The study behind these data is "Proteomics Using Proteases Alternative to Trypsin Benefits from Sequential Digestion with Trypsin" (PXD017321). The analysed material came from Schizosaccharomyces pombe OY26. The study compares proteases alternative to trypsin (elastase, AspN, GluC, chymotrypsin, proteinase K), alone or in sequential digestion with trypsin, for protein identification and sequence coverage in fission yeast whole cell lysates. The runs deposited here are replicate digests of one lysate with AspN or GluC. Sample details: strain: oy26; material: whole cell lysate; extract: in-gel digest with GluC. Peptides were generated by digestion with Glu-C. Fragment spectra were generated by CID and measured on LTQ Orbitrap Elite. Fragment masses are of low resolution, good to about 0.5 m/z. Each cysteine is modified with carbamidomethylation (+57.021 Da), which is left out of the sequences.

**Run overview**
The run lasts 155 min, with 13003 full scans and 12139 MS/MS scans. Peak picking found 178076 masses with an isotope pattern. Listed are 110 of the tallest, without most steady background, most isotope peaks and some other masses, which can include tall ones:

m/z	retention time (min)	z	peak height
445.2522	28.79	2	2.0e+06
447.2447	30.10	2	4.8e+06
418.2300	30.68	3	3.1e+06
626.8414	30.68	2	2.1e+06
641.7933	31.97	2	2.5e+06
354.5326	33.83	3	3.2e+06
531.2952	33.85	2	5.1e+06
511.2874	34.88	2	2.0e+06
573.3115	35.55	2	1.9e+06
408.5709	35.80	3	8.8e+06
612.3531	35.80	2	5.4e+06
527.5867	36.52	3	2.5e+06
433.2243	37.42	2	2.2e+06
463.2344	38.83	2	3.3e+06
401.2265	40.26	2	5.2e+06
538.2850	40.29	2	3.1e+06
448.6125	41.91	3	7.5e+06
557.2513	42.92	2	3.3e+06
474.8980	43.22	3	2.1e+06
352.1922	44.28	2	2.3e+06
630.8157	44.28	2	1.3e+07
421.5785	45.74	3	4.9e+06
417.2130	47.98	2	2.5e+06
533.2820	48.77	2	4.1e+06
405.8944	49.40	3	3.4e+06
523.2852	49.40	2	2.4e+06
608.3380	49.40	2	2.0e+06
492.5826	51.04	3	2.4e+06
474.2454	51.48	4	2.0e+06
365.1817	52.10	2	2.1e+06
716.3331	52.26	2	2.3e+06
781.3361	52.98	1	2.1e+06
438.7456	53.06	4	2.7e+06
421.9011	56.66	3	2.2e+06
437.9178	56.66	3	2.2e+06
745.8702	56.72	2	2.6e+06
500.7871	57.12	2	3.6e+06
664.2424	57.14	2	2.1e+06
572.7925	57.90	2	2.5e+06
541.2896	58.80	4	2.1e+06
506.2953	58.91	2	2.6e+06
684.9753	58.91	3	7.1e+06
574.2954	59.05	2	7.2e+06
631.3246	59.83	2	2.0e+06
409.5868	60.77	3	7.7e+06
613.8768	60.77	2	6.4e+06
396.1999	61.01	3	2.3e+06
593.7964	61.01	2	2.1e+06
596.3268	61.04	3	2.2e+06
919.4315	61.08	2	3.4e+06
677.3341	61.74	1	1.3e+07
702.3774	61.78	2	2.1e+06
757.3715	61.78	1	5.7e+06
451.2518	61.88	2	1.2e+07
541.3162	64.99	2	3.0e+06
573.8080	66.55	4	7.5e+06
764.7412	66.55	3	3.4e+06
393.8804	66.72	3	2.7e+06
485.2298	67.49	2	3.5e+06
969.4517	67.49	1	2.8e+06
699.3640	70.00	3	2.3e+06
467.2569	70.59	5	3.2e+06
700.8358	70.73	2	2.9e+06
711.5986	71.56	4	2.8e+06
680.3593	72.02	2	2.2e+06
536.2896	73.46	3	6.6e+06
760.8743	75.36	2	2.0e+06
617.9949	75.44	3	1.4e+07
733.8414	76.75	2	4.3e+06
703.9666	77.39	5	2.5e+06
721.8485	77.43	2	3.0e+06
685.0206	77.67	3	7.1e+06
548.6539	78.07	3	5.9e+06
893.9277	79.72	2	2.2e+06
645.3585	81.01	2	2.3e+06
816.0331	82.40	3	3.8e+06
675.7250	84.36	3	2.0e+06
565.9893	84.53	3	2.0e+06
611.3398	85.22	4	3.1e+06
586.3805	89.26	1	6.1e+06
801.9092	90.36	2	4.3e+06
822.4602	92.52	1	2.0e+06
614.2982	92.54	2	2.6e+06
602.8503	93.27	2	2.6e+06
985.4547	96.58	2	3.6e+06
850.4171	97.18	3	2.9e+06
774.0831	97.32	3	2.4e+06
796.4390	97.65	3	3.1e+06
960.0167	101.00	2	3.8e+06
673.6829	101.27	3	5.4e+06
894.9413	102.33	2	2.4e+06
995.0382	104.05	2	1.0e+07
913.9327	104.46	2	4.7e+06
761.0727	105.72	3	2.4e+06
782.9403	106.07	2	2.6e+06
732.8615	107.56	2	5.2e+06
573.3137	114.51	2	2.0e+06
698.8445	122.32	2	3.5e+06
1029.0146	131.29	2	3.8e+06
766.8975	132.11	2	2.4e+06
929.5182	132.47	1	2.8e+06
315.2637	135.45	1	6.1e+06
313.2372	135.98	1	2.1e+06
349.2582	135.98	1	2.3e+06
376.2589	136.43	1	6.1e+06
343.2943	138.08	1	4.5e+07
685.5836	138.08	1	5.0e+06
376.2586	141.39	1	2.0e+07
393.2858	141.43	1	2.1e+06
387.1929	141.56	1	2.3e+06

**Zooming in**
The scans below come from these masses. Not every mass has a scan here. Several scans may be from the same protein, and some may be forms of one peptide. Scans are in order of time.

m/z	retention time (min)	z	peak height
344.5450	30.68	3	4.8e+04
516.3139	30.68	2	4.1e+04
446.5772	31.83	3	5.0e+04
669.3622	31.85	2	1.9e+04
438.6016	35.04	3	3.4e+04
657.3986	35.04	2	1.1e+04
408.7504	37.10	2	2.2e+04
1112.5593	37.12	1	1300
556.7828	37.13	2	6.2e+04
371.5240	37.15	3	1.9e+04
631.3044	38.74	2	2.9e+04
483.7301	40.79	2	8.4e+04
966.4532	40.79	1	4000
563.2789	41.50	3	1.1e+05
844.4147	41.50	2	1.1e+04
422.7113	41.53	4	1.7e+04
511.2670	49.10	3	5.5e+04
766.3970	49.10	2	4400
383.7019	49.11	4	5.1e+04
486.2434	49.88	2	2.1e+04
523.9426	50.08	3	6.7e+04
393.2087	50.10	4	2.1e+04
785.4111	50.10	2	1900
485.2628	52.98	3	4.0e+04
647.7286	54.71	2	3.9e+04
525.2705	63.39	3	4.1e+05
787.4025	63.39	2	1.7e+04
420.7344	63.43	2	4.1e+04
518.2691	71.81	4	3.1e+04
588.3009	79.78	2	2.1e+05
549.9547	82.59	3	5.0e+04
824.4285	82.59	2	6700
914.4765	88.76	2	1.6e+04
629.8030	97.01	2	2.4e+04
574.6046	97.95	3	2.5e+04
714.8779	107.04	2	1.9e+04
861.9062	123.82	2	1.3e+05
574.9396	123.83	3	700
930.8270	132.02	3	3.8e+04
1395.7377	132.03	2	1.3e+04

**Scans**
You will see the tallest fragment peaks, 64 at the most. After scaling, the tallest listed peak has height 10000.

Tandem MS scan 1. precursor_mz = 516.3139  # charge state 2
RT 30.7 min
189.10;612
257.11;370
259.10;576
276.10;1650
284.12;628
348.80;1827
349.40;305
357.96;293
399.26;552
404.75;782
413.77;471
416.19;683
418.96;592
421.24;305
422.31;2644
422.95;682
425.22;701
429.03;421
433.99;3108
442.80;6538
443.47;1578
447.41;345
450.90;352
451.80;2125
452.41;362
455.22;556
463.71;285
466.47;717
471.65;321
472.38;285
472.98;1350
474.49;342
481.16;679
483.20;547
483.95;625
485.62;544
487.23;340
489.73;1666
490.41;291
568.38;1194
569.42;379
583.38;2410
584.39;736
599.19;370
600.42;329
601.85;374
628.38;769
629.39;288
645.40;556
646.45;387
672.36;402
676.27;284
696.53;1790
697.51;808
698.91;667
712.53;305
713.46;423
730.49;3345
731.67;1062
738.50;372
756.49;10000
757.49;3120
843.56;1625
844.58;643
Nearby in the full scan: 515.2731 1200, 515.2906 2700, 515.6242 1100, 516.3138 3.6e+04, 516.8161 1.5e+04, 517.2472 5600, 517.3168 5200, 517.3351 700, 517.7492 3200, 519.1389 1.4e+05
Peptide call: STIGRLKKE
Reliability: very strong
From: Orotate phosphoribosyltransferase (ura5, O94331)
Peaks accounted for: 189.10 (b2+) | 276.10 (y2+) | 284.12 (b3-H2O+) | 422.31 (y7++) | 433.99 (b8-H2O++) | 442.80 (b8++) | 472.98 (y8++) | 628.38 (b6+) | 629.39 (b6+ M+1) | 712.53 (y6-H2O+) | 713.46 (y6-NH3+) | 730.49 (y6+) | 731.67 (y6+ M+1) | 738.50 (b7-H2O+) | 756.49 (b7+) | 757.49 (b7+ M+1) | 843.56 (y7+) | 844.58 (y7+ M+1)

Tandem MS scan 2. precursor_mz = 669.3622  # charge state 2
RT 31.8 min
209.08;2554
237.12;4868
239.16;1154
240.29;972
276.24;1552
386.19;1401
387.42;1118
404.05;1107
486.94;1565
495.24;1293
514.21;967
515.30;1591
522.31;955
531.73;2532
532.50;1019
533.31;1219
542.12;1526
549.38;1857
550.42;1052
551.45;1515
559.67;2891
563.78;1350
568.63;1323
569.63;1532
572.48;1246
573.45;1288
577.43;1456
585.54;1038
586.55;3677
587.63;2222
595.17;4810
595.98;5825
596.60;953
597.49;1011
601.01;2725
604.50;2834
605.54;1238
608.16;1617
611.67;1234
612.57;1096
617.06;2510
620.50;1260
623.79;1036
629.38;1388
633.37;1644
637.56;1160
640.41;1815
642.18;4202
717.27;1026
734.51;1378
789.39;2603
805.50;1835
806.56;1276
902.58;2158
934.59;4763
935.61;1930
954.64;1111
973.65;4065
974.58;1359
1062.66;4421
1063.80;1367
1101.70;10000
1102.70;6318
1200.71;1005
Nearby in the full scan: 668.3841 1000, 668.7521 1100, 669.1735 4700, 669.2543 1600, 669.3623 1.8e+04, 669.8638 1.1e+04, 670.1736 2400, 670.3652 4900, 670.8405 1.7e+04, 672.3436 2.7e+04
Peptide call: HVKAINAAEQKE
Reliability: very strong
From: Alanine--tRNA ligase (ala1, O13914)
Peaks accounted for: 237.12 (b2+) | 276.24 (y2+) | 515.30 (y4-H2O+) | 533.31 (y4+) | 549.38 (b5+) | 551.45 (y10++) | 595.98 (b11++) | 601.01 (y11++) | 604.50 (y5+) | 605.54 (y5+ M+1) | 734.51 (b7+) | 789.39 (y7+) | 805.50 (b8+) | 902.58 (y8+) | 934.59 (b9+) | 935.61 (b9+ M+1) | 973.65 (y9+) | 974.58 (y9+ M+1) | 1062.66 (b10+) | 1063.80 (b10+ M+1) | 1101.70 (y10+) | 1102.70 (y10+ M+1) | 1200.71 (y11+)

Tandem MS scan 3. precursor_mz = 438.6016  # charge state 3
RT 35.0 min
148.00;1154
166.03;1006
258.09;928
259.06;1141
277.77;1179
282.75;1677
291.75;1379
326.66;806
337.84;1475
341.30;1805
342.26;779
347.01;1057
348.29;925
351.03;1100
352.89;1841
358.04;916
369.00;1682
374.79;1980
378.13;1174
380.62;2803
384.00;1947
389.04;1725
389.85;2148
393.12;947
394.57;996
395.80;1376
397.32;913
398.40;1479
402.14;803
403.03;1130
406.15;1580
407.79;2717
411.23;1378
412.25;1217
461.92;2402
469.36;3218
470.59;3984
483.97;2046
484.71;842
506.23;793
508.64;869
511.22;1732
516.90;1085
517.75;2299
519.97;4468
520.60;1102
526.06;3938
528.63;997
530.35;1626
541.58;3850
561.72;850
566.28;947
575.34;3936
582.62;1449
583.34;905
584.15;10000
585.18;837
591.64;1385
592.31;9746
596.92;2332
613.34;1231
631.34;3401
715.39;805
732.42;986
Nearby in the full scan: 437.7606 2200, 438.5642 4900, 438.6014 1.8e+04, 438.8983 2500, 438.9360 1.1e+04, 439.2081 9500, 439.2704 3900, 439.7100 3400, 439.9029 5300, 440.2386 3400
Peptide call: RIAKITKQVQE
Reliability: very strong
From: Alanine--tRNA ligase (ala1, O13914)
Peaks accounted for: 148.00 (y1+) | 291.75 (b5++) | 341.30 (b3+) | 469.36 (b4+) | 470.59 (b8++) | 519.97 (b9++) | 584.15 (b10++) | 631.34 (y5+) | 732.42 (y6+)

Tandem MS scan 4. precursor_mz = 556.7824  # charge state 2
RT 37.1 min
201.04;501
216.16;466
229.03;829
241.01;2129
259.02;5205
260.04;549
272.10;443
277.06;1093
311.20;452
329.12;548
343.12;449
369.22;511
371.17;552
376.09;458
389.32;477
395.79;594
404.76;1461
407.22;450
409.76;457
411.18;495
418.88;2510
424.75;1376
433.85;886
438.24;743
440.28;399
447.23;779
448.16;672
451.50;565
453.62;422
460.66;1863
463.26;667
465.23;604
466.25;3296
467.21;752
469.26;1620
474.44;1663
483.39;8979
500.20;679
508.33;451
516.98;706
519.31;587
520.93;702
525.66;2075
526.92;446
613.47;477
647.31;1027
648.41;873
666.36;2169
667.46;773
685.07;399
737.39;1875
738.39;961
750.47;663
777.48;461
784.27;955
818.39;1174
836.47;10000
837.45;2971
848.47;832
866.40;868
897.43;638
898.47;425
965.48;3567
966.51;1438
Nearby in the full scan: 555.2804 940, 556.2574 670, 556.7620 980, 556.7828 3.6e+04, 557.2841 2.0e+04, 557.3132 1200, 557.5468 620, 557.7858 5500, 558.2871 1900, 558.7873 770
Peptide call: SKIHAEAVEE
Reliability: very strong
From: Aromatic amino acid aminotransferase C56E4.03 (SPAC56E4.03, O14192)
Peaks accounted for: 216.16 (b2+) | 277.06 (y2+) | 311.20 (b3-H2O+) | 329.12 (b3+) | 376.09 (y3+) | 418.88 (b8++) | 438.24 (a4+) | 447.23 (y4+) | 466.25 (b4+) | 467.21 (b4+ M+1) | 483.39 (b9++) | 519.31 (b5-H2O+) | 647.31 (y6+) | 666.36 (b6+) | 667.46 (b6+ M+1) | 737.39 (b7+) | 738.39 (b7+ M+1) | 784.27 (y7+) | 818.39 (b8-H2O+) | 836.47 (b8+) | 837.45 (b8+ M+1) | 897.43 (y8+) | 898.47 (y8+ M+1) | 965.48 (b9+) | 966.51 (b9+ M+1)

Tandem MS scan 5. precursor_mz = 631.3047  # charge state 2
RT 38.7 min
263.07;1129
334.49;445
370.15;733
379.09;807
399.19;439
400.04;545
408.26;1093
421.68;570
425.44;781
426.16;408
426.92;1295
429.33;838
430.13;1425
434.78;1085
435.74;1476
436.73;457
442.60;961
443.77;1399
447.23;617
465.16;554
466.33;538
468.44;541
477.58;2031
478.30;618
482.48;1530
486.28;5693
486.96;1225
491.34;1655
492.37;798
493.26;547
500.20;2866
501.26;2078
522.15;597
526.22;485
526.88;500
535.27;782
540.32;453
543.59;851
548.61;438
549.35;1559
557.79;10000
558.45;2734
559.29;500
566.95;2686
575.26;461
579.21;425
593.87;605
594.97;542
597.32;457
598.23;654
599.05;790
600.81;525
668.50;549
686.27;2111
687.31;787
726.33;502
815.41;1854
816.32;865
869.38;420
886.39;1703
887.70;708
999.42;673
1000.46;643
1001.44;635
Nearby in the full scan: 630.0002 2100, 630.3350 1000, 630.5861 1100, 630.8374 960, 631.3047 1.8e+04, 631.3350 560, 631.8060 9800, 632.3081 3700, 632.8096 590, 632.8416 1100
Peptide call: (ac)-SGSRKQEAIDE
Reliability: very strong
From: UBX domain-containing protein 10 (ucp10, O74498)
Peaks accounted for: 263.07 (y2+) | 430.13 (b4+) | 443.77 (b8++) | 447.23 (y4+) | 500.20 (b9++) | 540.32 (b5-H2O+) | 557.79 (b10++ or y10-H2O++) | 566.95 (y10++) | 686.27 (b6+ or y6-H2O+) | 815.41 (b7+) | 816.32 (b7+ M+1) | 869.38 (b8-NH3+) | 886.39 (b8+) | 999.42 (b9+)

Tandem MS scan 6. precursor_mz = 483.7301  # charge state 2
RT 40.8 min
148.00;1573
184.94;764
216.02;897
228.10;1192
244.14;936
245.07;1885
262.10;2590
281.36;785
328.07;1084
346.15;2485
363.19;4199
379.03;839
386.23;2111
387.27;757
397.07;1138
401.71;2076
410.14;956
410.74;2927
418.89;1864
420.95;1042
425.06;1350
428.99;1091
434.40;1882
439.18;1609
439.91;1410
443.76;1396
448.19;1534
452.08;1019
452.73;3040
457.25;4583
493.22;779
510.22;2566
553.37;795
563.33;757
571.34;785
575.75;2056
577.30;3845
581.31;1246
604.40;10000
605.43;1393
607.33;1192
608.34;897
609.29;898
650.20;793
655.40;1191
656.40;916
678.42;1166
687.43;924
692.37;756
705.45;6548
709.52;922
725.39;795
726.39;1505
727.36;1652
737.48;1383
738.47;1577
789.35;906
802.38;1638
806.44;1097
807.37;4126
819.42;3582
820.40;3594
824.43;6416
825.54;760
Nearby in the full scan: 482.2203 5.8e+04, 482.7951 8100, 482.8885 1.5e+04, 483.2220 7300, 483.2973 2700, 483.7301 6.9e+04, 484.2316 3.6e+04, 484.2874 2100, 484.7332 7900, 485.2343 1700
Peptide call: AADKAFTNE
Reliability: very strong
From: Aromatic amino acid aminotransferase C56E4.03 (SPAC56E4.03, O14192)
Peaks accounted for: 148.00 (y1+) | 244.14 (y2-H2O+) | 245.07 (y2-NH3+) | 262.10 (y2+) | 346.15 (y3-NH3+) | 363.19 (y3+) | 386.23 (b4+) | 387.27 (b4+ M+1) | 439.18 (b5-H2O+ or y8-H2O++) | 448.19 (y8++) | 457.25 (b5+) | 493.22 (y4-NH3+) | 510.22 (y4+) | 563.33 (y5-H2O+) | 581.31 (y5+) | 604.40 (b6+) | 605.43 (b6+ M+1) | 687.43 (b7-H2O+) | 692.37 (y6-NH3+) | 705.45 (b7+) | 709.52 (y6+) | 802.38 (b8-NH3+) | 806.44 (y7-H2O+) | 807.37 (y7-NH3+) | 819.42 (b8+) | 824.43 (y7+) | 825.54 (y7+ M+1)

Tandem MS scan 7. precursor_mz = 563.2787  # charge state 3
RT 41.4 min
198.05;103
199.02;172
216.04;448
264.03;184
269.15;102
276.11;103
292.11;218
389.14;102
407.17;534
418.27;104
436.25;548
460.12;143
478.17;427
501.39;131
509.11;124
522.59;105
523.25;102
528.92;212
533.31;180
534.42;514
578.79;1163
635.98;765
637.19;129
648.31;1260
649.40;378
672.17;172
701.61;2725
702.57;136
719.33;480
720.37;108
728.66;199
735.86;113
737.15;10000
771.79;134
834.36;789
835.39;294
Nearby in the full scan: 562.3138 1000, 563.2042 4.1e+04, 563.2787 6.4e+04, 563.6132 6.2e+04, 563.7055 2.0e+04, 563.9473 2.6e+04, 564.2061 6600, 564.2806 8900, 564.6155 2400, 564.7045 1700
Peptide call: SKAMDAYRQQYQAK
Reliability: very strong
From: Orotate phosphoribosyltransferase (ura5, O94331)
Peaks accounted for: 216.04 (b2+) | 578.79 (y9++) | 635.98 (y10++) | 701.61 (y11++) | 737.15 (y12++)

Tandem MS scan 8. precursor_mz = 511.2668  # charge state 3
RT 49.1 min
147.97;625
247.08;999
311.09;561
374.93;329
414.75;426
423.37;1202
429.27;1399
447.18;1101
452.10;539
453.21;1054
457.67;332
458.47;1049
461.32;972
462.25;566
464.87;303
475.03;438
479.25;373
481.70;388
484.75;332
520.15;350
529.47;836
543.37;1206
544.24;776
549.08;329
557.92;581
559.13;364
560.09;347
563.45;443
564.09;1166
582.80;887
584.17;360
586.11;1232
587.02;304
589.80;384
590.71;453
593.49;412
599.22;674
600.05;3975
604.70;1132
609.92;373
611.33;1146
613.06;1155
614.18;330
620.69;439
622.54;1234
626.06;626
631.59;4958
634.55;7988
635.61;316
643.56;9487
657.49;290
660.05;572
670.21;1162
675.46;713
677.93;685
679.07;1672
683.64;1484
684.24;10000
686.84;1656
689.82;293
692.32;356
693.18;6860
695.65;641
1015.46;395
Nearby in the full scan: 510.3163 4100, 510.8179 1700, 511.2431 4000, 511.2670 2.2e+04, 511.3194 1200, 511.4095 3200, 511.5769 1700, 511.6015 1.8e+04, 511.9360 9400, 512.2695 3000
Peptide call: AAQPKDLSHHLSVE
Reliability: very strong
From: Aromatic amino acid aminotransferase C56E4.03 (SPAC56E4.03, O14192)
Peaks accounted for: 147.97 (y1+) | 247.08 (y2+) | 429.27 (y4-H2O+ or b12+++) | 447.18 (y4+) | 461.32 (y8++) | 479.25 (b5-NH3+) | 543.37 (b10++) | 582.80 (y10++) | 584.17 (y5+) | 600.05 (b11++) | 611.33 (b6+) | 622.54 (y11-H2O++) | 631.59 (y11++) | 634.55 (b12-H2O++) | 643.56 (b12++) | 684.24 (b13-H2O++ or b13-NH3++) | 686.84 (y12-NH3++ or y12-H2O++) | 693.18 (b13++)

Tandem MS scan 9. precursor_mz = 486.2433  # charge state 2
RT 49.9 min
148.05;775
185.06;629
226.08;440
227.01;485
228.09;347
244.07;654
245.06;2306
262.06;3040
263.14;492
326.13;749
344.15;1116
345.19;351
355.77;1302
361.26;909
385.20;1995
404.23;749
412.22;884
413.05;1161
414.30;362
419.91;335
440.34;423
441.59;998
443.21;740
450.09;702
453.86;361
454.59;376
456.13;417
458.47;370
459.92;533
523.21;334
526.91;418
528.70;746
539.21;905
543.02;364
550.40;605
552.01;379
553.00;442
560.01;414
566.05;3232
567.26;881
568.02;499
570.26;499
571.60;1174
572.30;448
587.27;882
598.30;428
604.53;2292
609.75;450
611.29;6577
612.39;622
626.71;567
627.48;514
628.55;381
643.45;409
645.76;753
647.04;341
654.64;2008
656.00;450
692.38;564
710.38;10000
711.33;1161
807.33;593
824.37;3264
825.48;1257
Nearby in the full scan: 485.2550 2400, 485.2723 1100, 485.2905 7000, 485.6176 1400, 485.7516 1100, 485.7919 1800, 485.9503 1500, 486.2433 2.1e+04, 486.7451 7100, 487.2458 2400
Peptide call: RLDPEVNE
Reliability: very strong
From: Orotate phosphoribosyltransferase (ura5, O94331)
Peaks accounted for: 148.05 (y1+) | 244.07 (y2-H2O+) | 245.06 (y2-NH3+) | 262.06 (y2+) | 344.15 (y3-NH3+) | 355.77 (b6++) | 361.26 (y3+) | 385.20 (b3+) | 570.26 (y5-NH3+) | 587.27 (y5+) | 611.29 (b5+) | 612.39 (b5+ M+1) | 692.38 (b6-H2O+) | 710.38 (b6+) | 711.33 (b6+ M+1) | 807.33 (b7-NH3+) | 824.37 (b7+) | 825.48 (b7+ M+1)

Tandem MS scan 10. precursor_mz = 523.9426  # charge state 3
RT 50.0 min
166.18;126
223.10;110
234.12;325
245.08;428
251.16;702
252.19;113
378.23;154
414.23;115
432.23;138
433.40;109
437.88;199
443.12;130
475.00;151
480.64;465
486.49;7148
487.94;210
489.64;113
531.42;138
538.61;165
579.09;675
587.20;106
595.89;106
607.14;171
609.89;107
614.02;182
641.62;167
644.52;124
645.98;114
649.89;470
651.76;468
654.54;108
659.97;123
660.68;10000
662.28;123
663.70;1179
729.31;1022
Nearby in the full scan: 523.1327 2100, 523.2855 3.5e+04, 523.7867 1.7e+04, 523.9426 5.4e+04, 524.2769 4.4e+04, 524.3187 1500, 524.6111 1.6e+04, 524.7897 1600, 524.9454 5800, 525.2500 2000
Peptide call: IHYDRIGNRTVPE
Reliability: very strong
From: Alanine--tRNA ligase (ala1, O13914)
Peaks accounted for: 234.12 (b2-NH3+) | 245.08 (y2+) | 251.16 (b2+) | 486.49 (y12+++) | 579.09 (y10++) | 660.68 (y11++) | 663.70 (b11++) | 729.31 (y12++)

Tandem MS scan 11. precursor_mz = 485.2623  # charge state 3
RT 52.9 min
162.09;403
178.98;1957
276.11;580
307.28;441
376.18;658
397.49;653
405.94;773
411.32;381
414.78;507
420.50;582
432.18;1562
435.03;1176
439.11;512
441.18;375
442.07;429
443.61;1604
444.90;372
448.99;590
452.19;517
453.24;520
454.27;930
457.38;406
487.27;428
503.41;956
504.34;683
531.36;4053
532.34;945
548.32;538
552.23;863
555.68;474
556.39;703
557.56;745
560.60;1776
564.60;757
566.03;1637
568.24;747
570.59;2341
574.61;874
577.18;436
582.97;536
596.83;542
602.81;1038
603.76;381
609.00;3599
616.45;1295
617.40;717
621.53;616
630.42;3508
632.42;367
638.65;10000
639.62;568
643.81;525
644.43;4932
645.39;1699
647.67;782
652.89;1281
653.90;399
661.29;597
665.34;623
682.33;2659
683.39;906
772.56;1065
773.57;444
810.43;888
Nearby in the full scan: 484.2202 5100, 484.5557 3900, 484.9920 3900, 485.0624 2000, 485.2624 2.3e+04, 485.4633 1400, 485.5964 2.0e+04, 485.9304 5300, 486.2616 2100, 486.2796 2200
Peptide call: RFAGVLKNNFKC
Reliability: very strong
From: Aromatic amino acid aminotransferase C56E4.03 (SPAC56E4.03, O14192)
Peaks accounted for: 178.98 (y1+) | 307.28 (y2+) | 432.18 (b4+) | 435.03 (b8-H2O++) | 443.61 (b8++) | 454.27 (y3+) | 531.36 (b5+) | 532.34 (b5+ M+1) | 568.24 (y4+) | 574.61 (b10++) | 638.65 (b11++) | 644.43 (b6+) | 645.39 (b6+ M+1) | 665.34 (y5-NH3+) | 682.33 (y5+) | 683.39 (y5+ M+1) | 772.56 (b7+) | 773.57 (b7+ M+1) | 810.43 (y6+)

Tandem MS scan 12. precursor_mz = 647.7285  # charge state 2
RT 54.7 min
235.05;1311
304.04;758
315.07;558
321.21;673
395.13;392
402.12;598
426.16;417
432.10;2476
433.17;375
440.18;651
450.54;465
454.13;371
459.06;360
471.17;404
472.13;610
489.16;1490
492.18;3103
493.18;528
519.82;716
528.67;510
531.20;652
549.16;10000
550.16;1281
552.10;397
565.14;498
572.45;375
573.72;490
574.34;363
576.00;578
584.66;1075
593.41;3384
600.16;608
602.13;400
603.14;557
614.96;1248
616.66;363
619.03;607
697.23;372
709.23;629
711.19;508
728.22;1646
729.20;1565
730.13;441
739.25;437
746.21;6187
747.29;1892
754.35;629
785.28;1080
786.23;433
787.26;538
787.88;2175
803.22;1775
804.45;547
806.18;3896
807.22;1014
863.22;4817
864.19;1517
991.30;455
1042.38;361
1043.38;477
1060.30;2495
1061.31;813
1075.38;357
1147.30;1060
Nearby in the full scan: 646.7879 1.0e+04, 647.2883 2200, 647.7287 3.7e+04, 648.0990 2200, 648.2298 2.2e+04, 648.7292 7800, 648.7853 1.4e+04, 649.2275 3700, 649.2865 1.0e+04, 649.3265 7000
Peptide call: MGDQGPCGPCSE
Reliability: very strong
From: Alanine--tRNA ligase (ala1, O13914)
Peaks accounted for: 235.05 (y2+) | 304.04 (b3+) | 395.13 (y3+) | 432.10 (b4+) | 433.17 (b4+ M+1) | 471.17 (b5-H2O+) | 472.13 (b5-NH3+) | 489.16 (b5+) | 492.18 (y4+) | 493.18 (y4+ M+1) | 531.20 (y5-H2O+) | 549.16 (y5+) | 550.16 (y5+ M+1) | 709.23 (y6+) | 728.22 (b7-H2O+) | 746.21 (b7+) | 747.29 (b7+ M+1) | 785.28 (b8-H2O+) | 803.22 (b8+) | 806.18 (y7+) | 807.22 (y7+ M+1) | 863.22 (y8+) | 864.19 (y8+ M+1) | 991.30 (y9+) | 1042.38 (b10-H2O+) | 1043.38 (b10-NH3+) | 1060.30 (b10+) | 1061.31 (b10+ M+1) | 1147.30 (b11+)

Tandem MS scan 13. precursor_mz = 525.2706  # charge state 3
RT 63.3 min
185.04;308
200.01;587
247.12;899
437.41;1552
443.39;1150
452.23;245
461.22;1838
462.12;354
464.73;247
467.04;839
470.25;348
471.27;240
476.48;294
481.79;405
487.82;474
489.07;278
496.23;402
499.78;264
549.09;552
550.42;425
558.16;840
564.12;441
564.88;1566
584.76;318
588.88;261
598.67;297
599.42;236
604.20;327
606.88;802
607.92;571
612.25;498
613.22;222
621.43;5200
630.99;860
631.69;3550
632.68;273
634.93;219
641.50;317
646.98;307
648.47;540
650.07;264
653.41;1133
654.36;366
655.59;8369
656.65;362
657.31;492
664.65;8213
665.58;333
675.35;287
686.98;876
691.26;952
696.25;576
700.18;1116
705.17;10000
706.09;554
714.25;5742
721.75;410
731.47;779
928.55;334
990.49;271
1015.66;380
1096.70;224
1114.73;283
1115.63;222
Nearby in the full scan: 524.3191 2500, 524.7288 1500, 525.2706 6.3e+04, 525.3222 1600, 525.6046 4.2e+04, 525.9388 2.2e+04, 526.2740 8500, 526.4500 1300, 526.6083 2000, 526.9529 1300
Compared with scan 8, the neutral mass is about 42.01 Da heavier. The peaks in common include scan 8's y2+, y8++ and y11++. Shifted by that mass, divided by the ion's charge: that scan's b6+ to 653.41, b12++ to 664.65, b13++ to 714.25.
Peptide call: (ac)-AAQPKDLSHHLSVE
Reliability: very strong
From: Aromatic amino acid aminotransferase C56E4.03 (SPAC56E4.03, O14192)
Peaks accounted for: 185.04 (b2+) | 247.12 (y2+) | 437.41 (b12-H2O+++) | 443.39 (b12+++) | 461.22 (y8++) | 631.69 (y11++) | 653.41 (b6+) | 654.36 (b6+ M+1) | 655.59 (b12-H2O++) | 664.65 (b12++) | 705.17 (b13-H2O++) | 714.25 (b13++) | 990.49 (b9+)

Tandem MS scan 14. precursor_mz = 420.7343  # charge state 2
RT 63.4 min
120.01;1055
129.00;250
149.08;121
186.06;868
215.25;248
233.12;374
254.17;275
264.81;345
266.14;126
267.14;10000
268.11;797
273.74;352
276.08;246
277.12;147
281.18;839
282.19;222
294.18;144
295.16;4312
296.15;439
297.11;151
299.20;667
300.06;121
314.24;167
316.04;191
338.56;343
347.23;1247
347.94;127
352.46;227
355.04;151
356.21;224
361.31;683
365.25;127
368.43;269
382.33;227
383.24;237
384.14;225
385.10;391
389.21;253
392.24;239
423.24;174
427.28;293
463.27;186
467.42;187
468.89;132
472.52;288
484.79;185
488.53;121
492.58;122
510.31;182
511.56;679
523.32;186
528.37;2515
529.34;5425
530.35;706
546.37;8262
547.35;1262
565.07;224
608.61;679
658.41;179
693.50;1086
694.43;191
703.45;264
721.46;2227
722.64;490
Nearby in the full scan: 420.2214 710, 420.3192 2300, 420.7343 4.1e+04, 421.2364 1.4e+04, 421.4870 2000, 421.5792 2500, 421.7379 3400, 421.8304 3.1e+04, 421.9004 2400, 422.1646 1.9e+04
Peptide call: FFQGKLT
Reliability: very strong
From: Alanine--tRNA ligase (ala1, O13914)
Peaks accounted for: 215.25 (y2-H2O+) | 233.12 (y2+) | 267.14 (a2+) | 273.74 (y5++) | 295.16 (b2+) | 347.23 (y6++) | 361.31 (y3+) | 528.37 (y5-H2O+) | 529.34 (y5-NH3+) | 530.35 (y5-NH3+ M+1) | 546.37 (y5+) | 547.35 (y5+ M+1) | 693.50 (y6+) | 694.43 (y6+ M+1) | 703.45 (b6-H2O+) | 721.46 (b6+) | 722.64 (b6+ M+1)

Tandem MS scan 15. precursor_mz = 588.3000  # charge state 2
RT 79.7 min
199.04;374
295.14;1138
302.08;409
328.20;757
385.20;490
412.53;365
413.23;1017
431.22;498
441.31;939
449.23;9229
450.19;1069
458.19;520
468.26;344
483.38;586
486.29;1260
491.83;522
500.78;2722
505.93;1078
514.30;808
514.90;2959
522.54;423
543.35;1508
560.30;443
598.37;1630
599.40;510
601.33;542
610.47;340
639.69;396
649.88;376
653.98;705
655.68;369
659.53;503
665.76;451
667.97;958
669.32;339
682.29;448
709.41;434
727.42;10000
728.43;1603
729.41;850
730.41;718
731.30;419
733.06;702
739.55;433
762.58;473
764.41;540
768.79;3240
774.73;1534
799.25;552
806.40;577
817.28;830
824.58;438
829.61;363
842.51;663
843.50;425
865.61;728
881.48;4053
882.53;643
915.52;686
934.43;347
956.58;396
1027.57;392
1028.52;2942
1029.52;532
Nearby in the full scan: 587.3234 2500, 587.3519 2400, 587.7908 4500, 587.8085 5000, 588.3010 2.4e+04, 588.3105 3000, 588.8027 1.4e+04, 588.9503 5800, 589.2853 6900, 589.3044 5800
Peptide call: AGIKIDEPGFE
Reliability: very strong
From: Alanine--tRNA ligase (ala1, O13914)
Peaks accounted for: 295.14 (y2+) | 431.22 (y4-H2O+) | 441.31 (b9++) | 449.23 (y4+) | 450.19 (y4+ M+1) | 483.38 (b5+) | 514.90 (b10++) | 560.30 (y5-H2O+) | 598.37 (b6+) | 599.40 (b6+ M+1) | 709.41 (b7-H2O+) | 727.42 (b7+) | 728.43 (b7+ M+1) | 824.58 (b8+) | 881.48 (b9+) | 882.53 (b9+ M+1) | 934.43 (y8+) | 1028.52 (b10+)

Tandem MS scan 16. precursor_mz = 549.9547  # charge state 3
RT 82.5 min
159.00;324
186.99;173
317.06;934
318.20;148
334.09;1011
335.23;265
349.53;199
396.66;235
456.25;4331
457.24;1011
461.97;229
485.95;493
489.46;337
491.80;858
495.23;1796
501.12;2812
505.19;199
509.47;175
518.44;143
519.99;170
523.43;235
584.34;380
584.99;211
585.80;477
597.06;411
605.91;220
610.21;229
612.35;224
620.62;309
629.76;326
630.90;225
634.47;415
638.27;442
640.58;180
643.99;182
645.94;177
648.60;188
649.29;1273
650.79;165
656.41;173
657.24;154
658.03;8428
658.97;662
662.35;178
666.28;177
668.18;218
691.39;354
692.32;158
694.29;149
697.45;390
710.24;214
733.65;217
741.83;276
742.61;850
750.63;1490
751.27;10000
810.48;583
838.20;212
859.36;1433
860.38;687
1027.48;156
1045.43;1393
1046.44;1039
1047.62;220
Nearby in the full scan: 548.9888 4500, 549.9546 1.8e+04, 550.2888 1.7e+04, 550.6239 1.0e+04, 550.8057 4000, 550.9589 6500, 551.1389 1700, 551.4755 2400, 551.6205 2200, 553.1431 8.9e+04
Peptide call: SRVIPGSLKDNFWE
Reliability: very strong
From: Alanine--tRNA ligase (ala1, O13914)
Peaks accounted for: 159.00 (imm(W)) | 317.06 (y2-NH3+) | 334.09 (y2+) | 456.25 (b4+) | 457.24 (b4+ M+1) | 501.12 (b13+++) | 584.34 (b11++) | 597.06 (y10++) | 610.21 (b6+) | 649.29 (b12-NH3++ or b12-H2O++) | 658.03 (b12++) | 697.45 (b7+) | 710.24 (y5+) | 751.27 (b13++) | 810.48 (b8+) | 838.20 (y6+)

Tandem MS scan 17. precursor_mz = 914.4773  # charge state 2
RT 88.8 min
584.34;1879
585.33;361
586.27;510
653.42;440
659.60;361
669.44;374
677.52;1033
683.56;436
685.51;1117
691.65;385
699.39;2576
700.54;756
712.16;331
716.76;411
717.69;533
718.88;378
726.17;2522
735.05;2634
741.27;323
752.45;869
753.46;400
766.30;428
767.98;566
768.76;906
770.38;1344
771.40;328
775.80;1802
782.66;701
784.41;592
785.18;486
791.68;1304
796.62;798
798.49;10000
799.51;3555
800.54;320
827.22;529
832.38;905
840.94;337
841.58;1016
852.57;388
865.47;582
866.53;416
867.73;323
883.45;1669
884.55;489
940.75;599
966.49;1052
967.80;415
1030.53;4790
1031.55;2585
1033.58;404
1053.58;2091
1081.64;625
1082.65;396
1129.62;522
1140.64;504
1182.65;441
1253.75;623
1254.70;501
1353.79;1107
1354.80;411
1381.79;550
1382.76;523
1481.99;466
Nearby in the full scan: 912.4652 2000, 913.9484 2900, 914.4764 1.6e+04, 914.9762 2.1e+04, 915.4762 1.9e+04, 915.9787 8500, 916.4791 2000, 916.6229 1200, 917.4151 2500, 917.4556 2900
Peptide call: LRNSLDVPADTAQSVLE
Reliability: very strong
From: UBX domain-containing protein 10 (ucp10, O74498)
Peaks accounted for: 584.34 (b5+) | 585.33 (b5+ M+1) | 699.39 (b6+) | 700.54 (b6+ M+1) | 735.05 (b14++) | 770.38 (a7+) | 798.49 (b7+) | 799.51 (b7+ M+1) | 966.49 (b9+) | 1030.53 (y10+) | 1031.55 (y10+ M+1) | 1053.58 (a10+) | 1081.64 (b10+) | 1082.65 (b10+ M+1) | 1129.62 (y11+) | 1182.65 (b11+) | 1253.75 (b12+) | 1254.70 (b12+ M+1) | 1381.79 (b13+) | 1382.76 (b13+ M+1)

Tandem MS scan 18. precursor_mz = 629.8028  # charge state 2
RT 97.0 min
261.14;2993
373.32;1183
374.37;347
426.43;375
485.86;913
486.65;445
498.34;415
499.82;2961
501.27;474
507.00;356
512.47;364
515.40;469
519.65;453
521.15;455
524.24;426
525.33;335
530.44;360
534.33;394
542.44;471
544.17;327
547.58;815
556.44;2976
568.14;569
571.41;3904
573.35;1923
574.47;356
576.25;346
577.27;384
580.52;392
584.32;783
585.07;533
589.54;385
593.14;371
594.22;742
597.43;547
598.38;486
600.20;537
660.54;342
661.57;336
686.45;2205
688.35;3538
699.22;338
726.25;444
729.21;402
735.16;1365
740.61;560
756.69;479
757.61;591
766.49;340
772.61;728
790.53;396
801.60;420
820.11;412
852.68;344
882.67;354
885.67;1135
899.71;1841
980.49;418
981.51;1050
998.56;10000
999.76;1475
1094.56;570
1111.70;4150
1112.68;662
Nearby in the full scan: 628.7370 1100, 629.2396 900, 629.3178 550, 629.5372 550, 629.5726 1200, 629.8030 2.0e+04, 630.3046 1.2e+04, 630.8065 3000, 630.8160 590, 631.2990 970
Peptide call: LVNMDDPNVLE
Reliability: very strong
From: Alanine--tRNA ligase (ala1, O13914)
Peaks accounted for: 261.14 (y2+) | 571.41 (y5+) | 573.35 (b5+) | 574.47 (b5+ M+1) | 686.45 (y6+) | 688.35 (b6+) | 801.60 (y7+) | 980.49 (b9-H2O+) | 981.51 (b9-NH3+) | 998.56 (b9+) | 999.76 (b9+ M+1) | 1094.56 (b10-NH3+) | 1111.70 (b10+) | 1112.68 (b10+ M+1)

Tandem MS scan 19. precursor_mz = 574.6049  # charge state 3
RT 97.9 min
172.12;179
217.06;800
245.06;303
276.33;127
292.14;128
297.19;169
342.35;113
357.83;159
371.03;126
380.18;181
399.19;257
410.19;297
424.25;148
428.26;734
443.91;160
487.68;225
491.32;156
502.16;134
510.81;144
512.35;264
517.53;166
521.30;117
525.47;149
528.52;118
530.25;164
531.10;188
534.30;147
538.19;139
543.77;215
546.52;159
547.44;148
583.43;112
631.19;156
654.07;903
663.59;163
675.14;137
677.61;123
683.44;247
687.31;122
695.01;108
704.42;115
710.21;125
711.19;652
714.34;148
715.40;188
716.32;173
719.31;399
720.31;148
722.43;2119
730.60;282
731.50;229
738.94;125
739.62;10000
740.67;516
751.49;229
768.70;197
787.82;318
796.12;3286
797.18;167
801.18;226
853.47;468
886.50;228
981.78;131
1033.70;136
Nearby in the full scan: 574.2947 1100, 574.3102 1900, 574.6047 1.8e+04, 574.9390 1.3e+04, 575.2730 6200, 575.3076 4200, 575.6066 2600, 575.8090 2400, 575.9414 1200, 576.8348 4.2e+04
Peptide call: MLGNWSFGDYFKKE
Reliability: very strong
From: Alanine--tRNA ligase (ala1, O13914)
Peaks accounted for: 217.06 (a2+) | 245.06 (b2+) | 399.19 (b4-NH3+) | 654.07 (y10++) | 711.19 (y11++) | 739.62 (y12++) | 787.82 (b13++) | 796.12 (y13++) | 886.50 (y7+)

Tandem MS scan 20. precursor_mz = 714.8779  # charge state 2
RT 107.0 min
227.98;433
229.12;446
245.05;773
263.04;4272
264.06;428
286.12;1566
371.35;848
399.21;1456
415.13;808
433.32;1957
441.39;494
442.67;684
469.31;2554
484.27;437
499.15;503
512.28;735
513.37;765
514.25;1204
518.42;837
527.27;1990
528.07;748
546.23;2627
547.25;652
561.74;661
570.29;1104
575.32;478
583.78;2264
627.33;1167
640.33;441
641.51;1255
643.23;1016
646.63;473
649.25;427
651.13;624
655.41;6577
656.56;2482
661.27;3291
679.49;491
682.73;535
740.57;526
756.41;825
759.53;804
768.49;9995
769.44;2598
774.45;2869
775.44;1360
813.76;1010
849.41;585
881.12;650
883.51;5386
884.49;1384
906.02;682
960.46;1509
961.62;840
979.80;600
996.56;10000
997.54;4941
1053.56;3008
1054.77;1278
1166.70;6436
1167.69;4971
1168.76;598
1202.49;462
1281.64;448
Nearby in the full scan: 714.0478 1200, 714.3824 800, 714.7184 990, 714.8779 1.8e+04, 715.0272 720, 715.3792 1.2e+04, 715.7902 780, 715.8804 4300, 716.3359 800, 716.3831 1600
Peptide call: ARQLWLDIGIDE
Reliability: very strong
From: Alanine--tRNA ligase (ala1, O13914)
Peaks accounted for: 245.05 (y2-H2O+) | 263.04 (y2+) | 415.13 (y4-H2O+) | 433.32 (y4+) | 441.39 (a4+) | 469.31 (b4+) | 527.27 (b9++) | 546.23 (y5+) | 547.25 (y5+ M+1) | 627.33 (a5+) | 641.51 (b11++) | 643.23 (y6-H2O+) | 655.41 (b5+) | 656.56 (b5+ M+1) | 661.27 (y6+) | 679.49 (y11++) | 740.57 (a6+) | 756.41 (y7-H2O+) | 768.49 (b6+) | 769.44 (b6+ M+1) | 774.45 (y7+) | 775.44 (y7+ M+1) | 883.51 (b7+) | 884.49 (b7+ M+1) | 960.46 (y8+) | 961.62 (y8+ M+1) | 996.56 (b8+) | 997.54 (b8+ M+1) | 1053.56 (b9+) | 1166.70 (b10+) | 1167.69 (b10+ M+1) | 1281.64 (b11+)

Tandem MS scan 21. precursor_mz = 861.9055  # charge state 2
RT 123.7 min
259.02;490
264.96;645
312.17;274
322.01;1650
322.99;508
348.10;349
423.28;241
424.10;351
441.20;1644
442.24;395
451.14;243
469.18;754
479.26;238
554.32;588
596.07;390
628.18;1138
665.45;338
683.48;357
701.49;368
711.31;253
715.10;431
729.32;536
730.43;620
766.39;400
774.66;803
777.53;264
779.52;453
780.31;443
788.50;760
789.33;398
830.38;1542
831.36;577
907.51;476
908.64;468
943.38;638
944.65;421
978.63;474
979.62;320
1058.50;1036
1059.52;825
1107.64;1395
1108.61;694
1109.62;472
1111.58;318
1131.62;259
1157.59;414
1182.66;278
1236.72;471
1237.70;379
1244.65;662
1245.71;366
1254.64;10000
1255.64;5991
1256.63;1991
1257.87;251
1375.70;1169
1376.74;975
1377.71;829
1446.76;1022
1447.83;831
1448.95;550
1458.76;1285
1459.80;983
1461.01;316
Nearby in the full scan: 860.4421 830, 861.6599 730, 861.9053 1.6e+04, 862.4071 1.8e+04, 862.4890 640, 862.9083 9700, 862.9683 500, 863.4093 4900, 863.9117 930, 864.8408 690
Peptide call: TYGFPVDLTHLMAEE
Reliability: very strong
From: Alanine--tRNA ligase (ala1, O13914)
Peaks accounted for: 259.02 (y2-H2O+) | 322.01 (b3+) | 348.10 (y3+) | 441.20 (a4+) | 451.14 (b4-H2O+) | 469.18 (b4+) | 479.26 (y4+) | 628.18 (y11++) | 665.45 (b6+) | 701.49 (y12++) | 711.31 (y6-H2O+) | 729.32 (y6+) | 830.38 (y7+) | 831.36 (y7+ M+1) | 943.38 (y8+) | 1058.50 (y9+) | 1059.52 (y9+ M+1) | 1131.62 (b10+) | 1157.59 (y10+) | 1244.65 (b11+) | 1245.71 (b11+ M+1) | 1254.64 (y11+) | 1255.64 (y11+ M+1) | 1375.70 (b12+) | 1376.74 (b12+ M+1) | 1446.76 (b13+) | 1447.83 (b13+ M+1) | 1458.76 (y13+) | 1459.80 (y13+ M+1)

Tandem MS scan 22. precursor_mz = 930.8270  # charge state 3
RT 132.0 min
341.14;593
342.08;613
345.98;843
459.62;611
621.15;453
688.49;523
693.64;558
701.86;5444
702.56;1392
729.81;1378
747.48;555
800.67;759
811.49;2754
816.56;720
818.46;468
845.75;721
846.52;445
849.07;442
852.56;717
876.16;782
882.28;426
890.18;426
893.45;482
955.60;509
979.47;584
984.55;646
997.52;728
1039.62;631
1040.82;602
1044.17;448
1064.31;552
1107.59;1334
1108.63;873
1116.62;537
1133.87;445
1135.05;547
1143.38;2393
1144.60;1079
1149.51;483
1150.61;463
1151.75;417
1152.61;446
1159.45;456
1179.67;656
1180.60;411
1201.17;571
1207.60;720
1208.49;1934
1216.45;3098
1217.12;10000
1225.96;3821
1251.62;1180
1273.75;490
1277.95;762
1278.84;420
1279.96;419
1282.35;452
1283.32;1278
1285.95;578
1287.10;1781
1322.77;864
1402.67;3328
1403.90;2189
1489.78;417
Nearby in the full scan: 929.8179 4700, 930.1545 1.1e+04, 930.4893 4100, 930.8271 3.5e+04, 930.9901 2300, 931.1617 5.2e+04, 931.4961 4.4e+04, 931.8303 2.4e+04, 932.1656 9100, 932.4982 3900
Peptide call: LNLPVSSILTLDDIVDFTKSDLTAAE
Reliability: strong
From: Orotate phosphoribosyltransferase (ura5, O94331)
Peaks accounted for: 341.14 (b3+) | 811.49 (y15-H2O++) | 1217.12 (y23-H2O++ or y23-NH3++) | 1225.96 (y23++) | 1251.62 (b23++) | 1282.35 (y24++) | 1287.10 (b24++)

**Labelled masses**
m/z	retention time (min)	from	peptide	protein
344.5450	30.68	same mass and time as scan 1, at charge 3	STIGRLKKE	ura5
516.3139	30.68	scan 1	STIGRLKKE	ura5
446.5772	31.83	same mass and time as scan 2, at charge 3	HVKAINAAEQKE	ala1
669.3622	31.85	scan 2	HVKAINAAEQKE	ala1
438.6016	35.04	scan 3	RIAKITKQVQE	ala1
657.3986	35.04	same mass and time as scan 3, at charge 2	RIAKITKQVQE	ala1
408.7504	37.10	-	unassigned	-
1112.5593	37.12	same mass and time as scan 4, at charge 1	SKIHAEAVEE	SPAC56E4.03
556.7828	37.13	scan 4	SKIHAEAVEE	SPAC56E4.03
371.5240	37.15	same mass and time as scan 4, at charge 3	SKIHAEAVEE	SPAC56E4.03
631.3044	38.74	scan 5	(ac)-SGSRKQEAIDE	ucp10
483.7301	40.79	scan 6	AADKAFTNE	SPAC56E4.03
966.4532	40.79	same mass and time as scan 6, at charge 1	AADKAFTNE	SPAC56E4.03
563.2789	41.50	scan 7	SKAMDAYRQQYQAK	ura5
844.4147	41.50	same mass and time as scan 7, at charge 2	SKAMDAYRQQYQAK	ura5
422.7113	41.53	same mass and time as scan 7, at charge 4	SKAMDAYRQQYQAK	ura5
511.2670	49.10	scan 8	AAQPKDLSHHLSVE	SPAC56E4.03
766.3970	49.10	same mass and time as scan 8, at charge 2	AAQPKDLSHHLSVE	SPAC56E4.03
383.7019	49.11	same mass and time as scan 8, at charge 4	AAQPKDLSHHLSVE	SPAC56E4.03
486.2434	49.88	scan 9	RLDPEVNE	ura5
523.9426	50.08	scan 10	IHYDRIGNRTVPE	ala1
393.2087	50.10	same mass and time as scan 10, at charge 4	IHYDRIGNRTVPE	ala1
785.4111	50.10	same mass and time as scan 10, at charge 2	IHYDRIGNRTVPE	ala1
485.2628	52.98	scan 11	RFAGVLKNNFKC	SPAC56E4.03
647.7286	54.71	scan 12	MGDQGPCGPCSE	ala1
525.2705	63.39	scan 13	(ac)-AAQPKDLSHHLSVE	SPAC56E4.03
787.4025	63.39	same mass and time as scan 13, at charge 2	(ac)-AAQPKDLSHHLSVE	SPAC56E4.03
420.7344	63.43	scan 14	FFQGKLT	ala1
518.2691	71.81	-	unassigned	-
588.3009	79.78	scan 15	AGIKIDEPGFE	ala1
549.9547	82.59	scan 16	SRVIPGSLKDNFWE	ala1
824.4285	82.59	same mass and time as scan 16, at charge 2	SRVIPGSLKDNFWE	ala1
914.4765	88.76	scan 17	LRNSLDVPADTAQSVLE	ucp10
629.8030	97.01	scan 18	LVNMDDPNVLE	ala1
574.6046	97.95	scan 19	MLGNWSFGDYFKKE	ala1
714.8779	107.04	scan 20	ARQLWLDIGIDE	ala1
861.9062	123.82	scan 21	TYGFPVDLTHLMAEE	ala1
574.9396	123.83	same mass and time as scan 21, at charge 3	TYGFPVDLTHLMAEE	ala1
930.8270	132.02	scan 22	LNLPVSSILTLDDIVDFTKSDLTAAE	ura5
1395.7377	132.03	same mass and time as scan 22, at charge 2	LNLPVSSILTLDDIVDFTKSDLTAAE	ura5

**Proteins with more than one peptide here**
- Scans 1, 7, 9 and 22: 4 peptides of Orotate phosphoribosyltransferase (ura5, O94331). These scans cover residues 159-215 of its 215 residues.
- Scans 2, 3, 10, 12, 14, 15, 16, 18, 19, 20 and 21: 11 peptides of Alanine--tRNA ligase (ala1, O13914). These scans cover residues 105-118, 157-218, 425-450, 815-837 and 952-958 of its 959 residues.
- Scans 4, 6, 8, 11 and 13: 4 peptides of Aromatic amino acid aminotransferase C56E4.03 (SPAC56E4.03, O14192). These scans cover residues 2-15, 262-270, 414-423 and 463-474 of its 474 residues.
- Scans 5 and 17: 2 peptides of UBX domain-containing protein 10 (ucp10, O74498). These scans cover residues 2-29 of its 427 residues.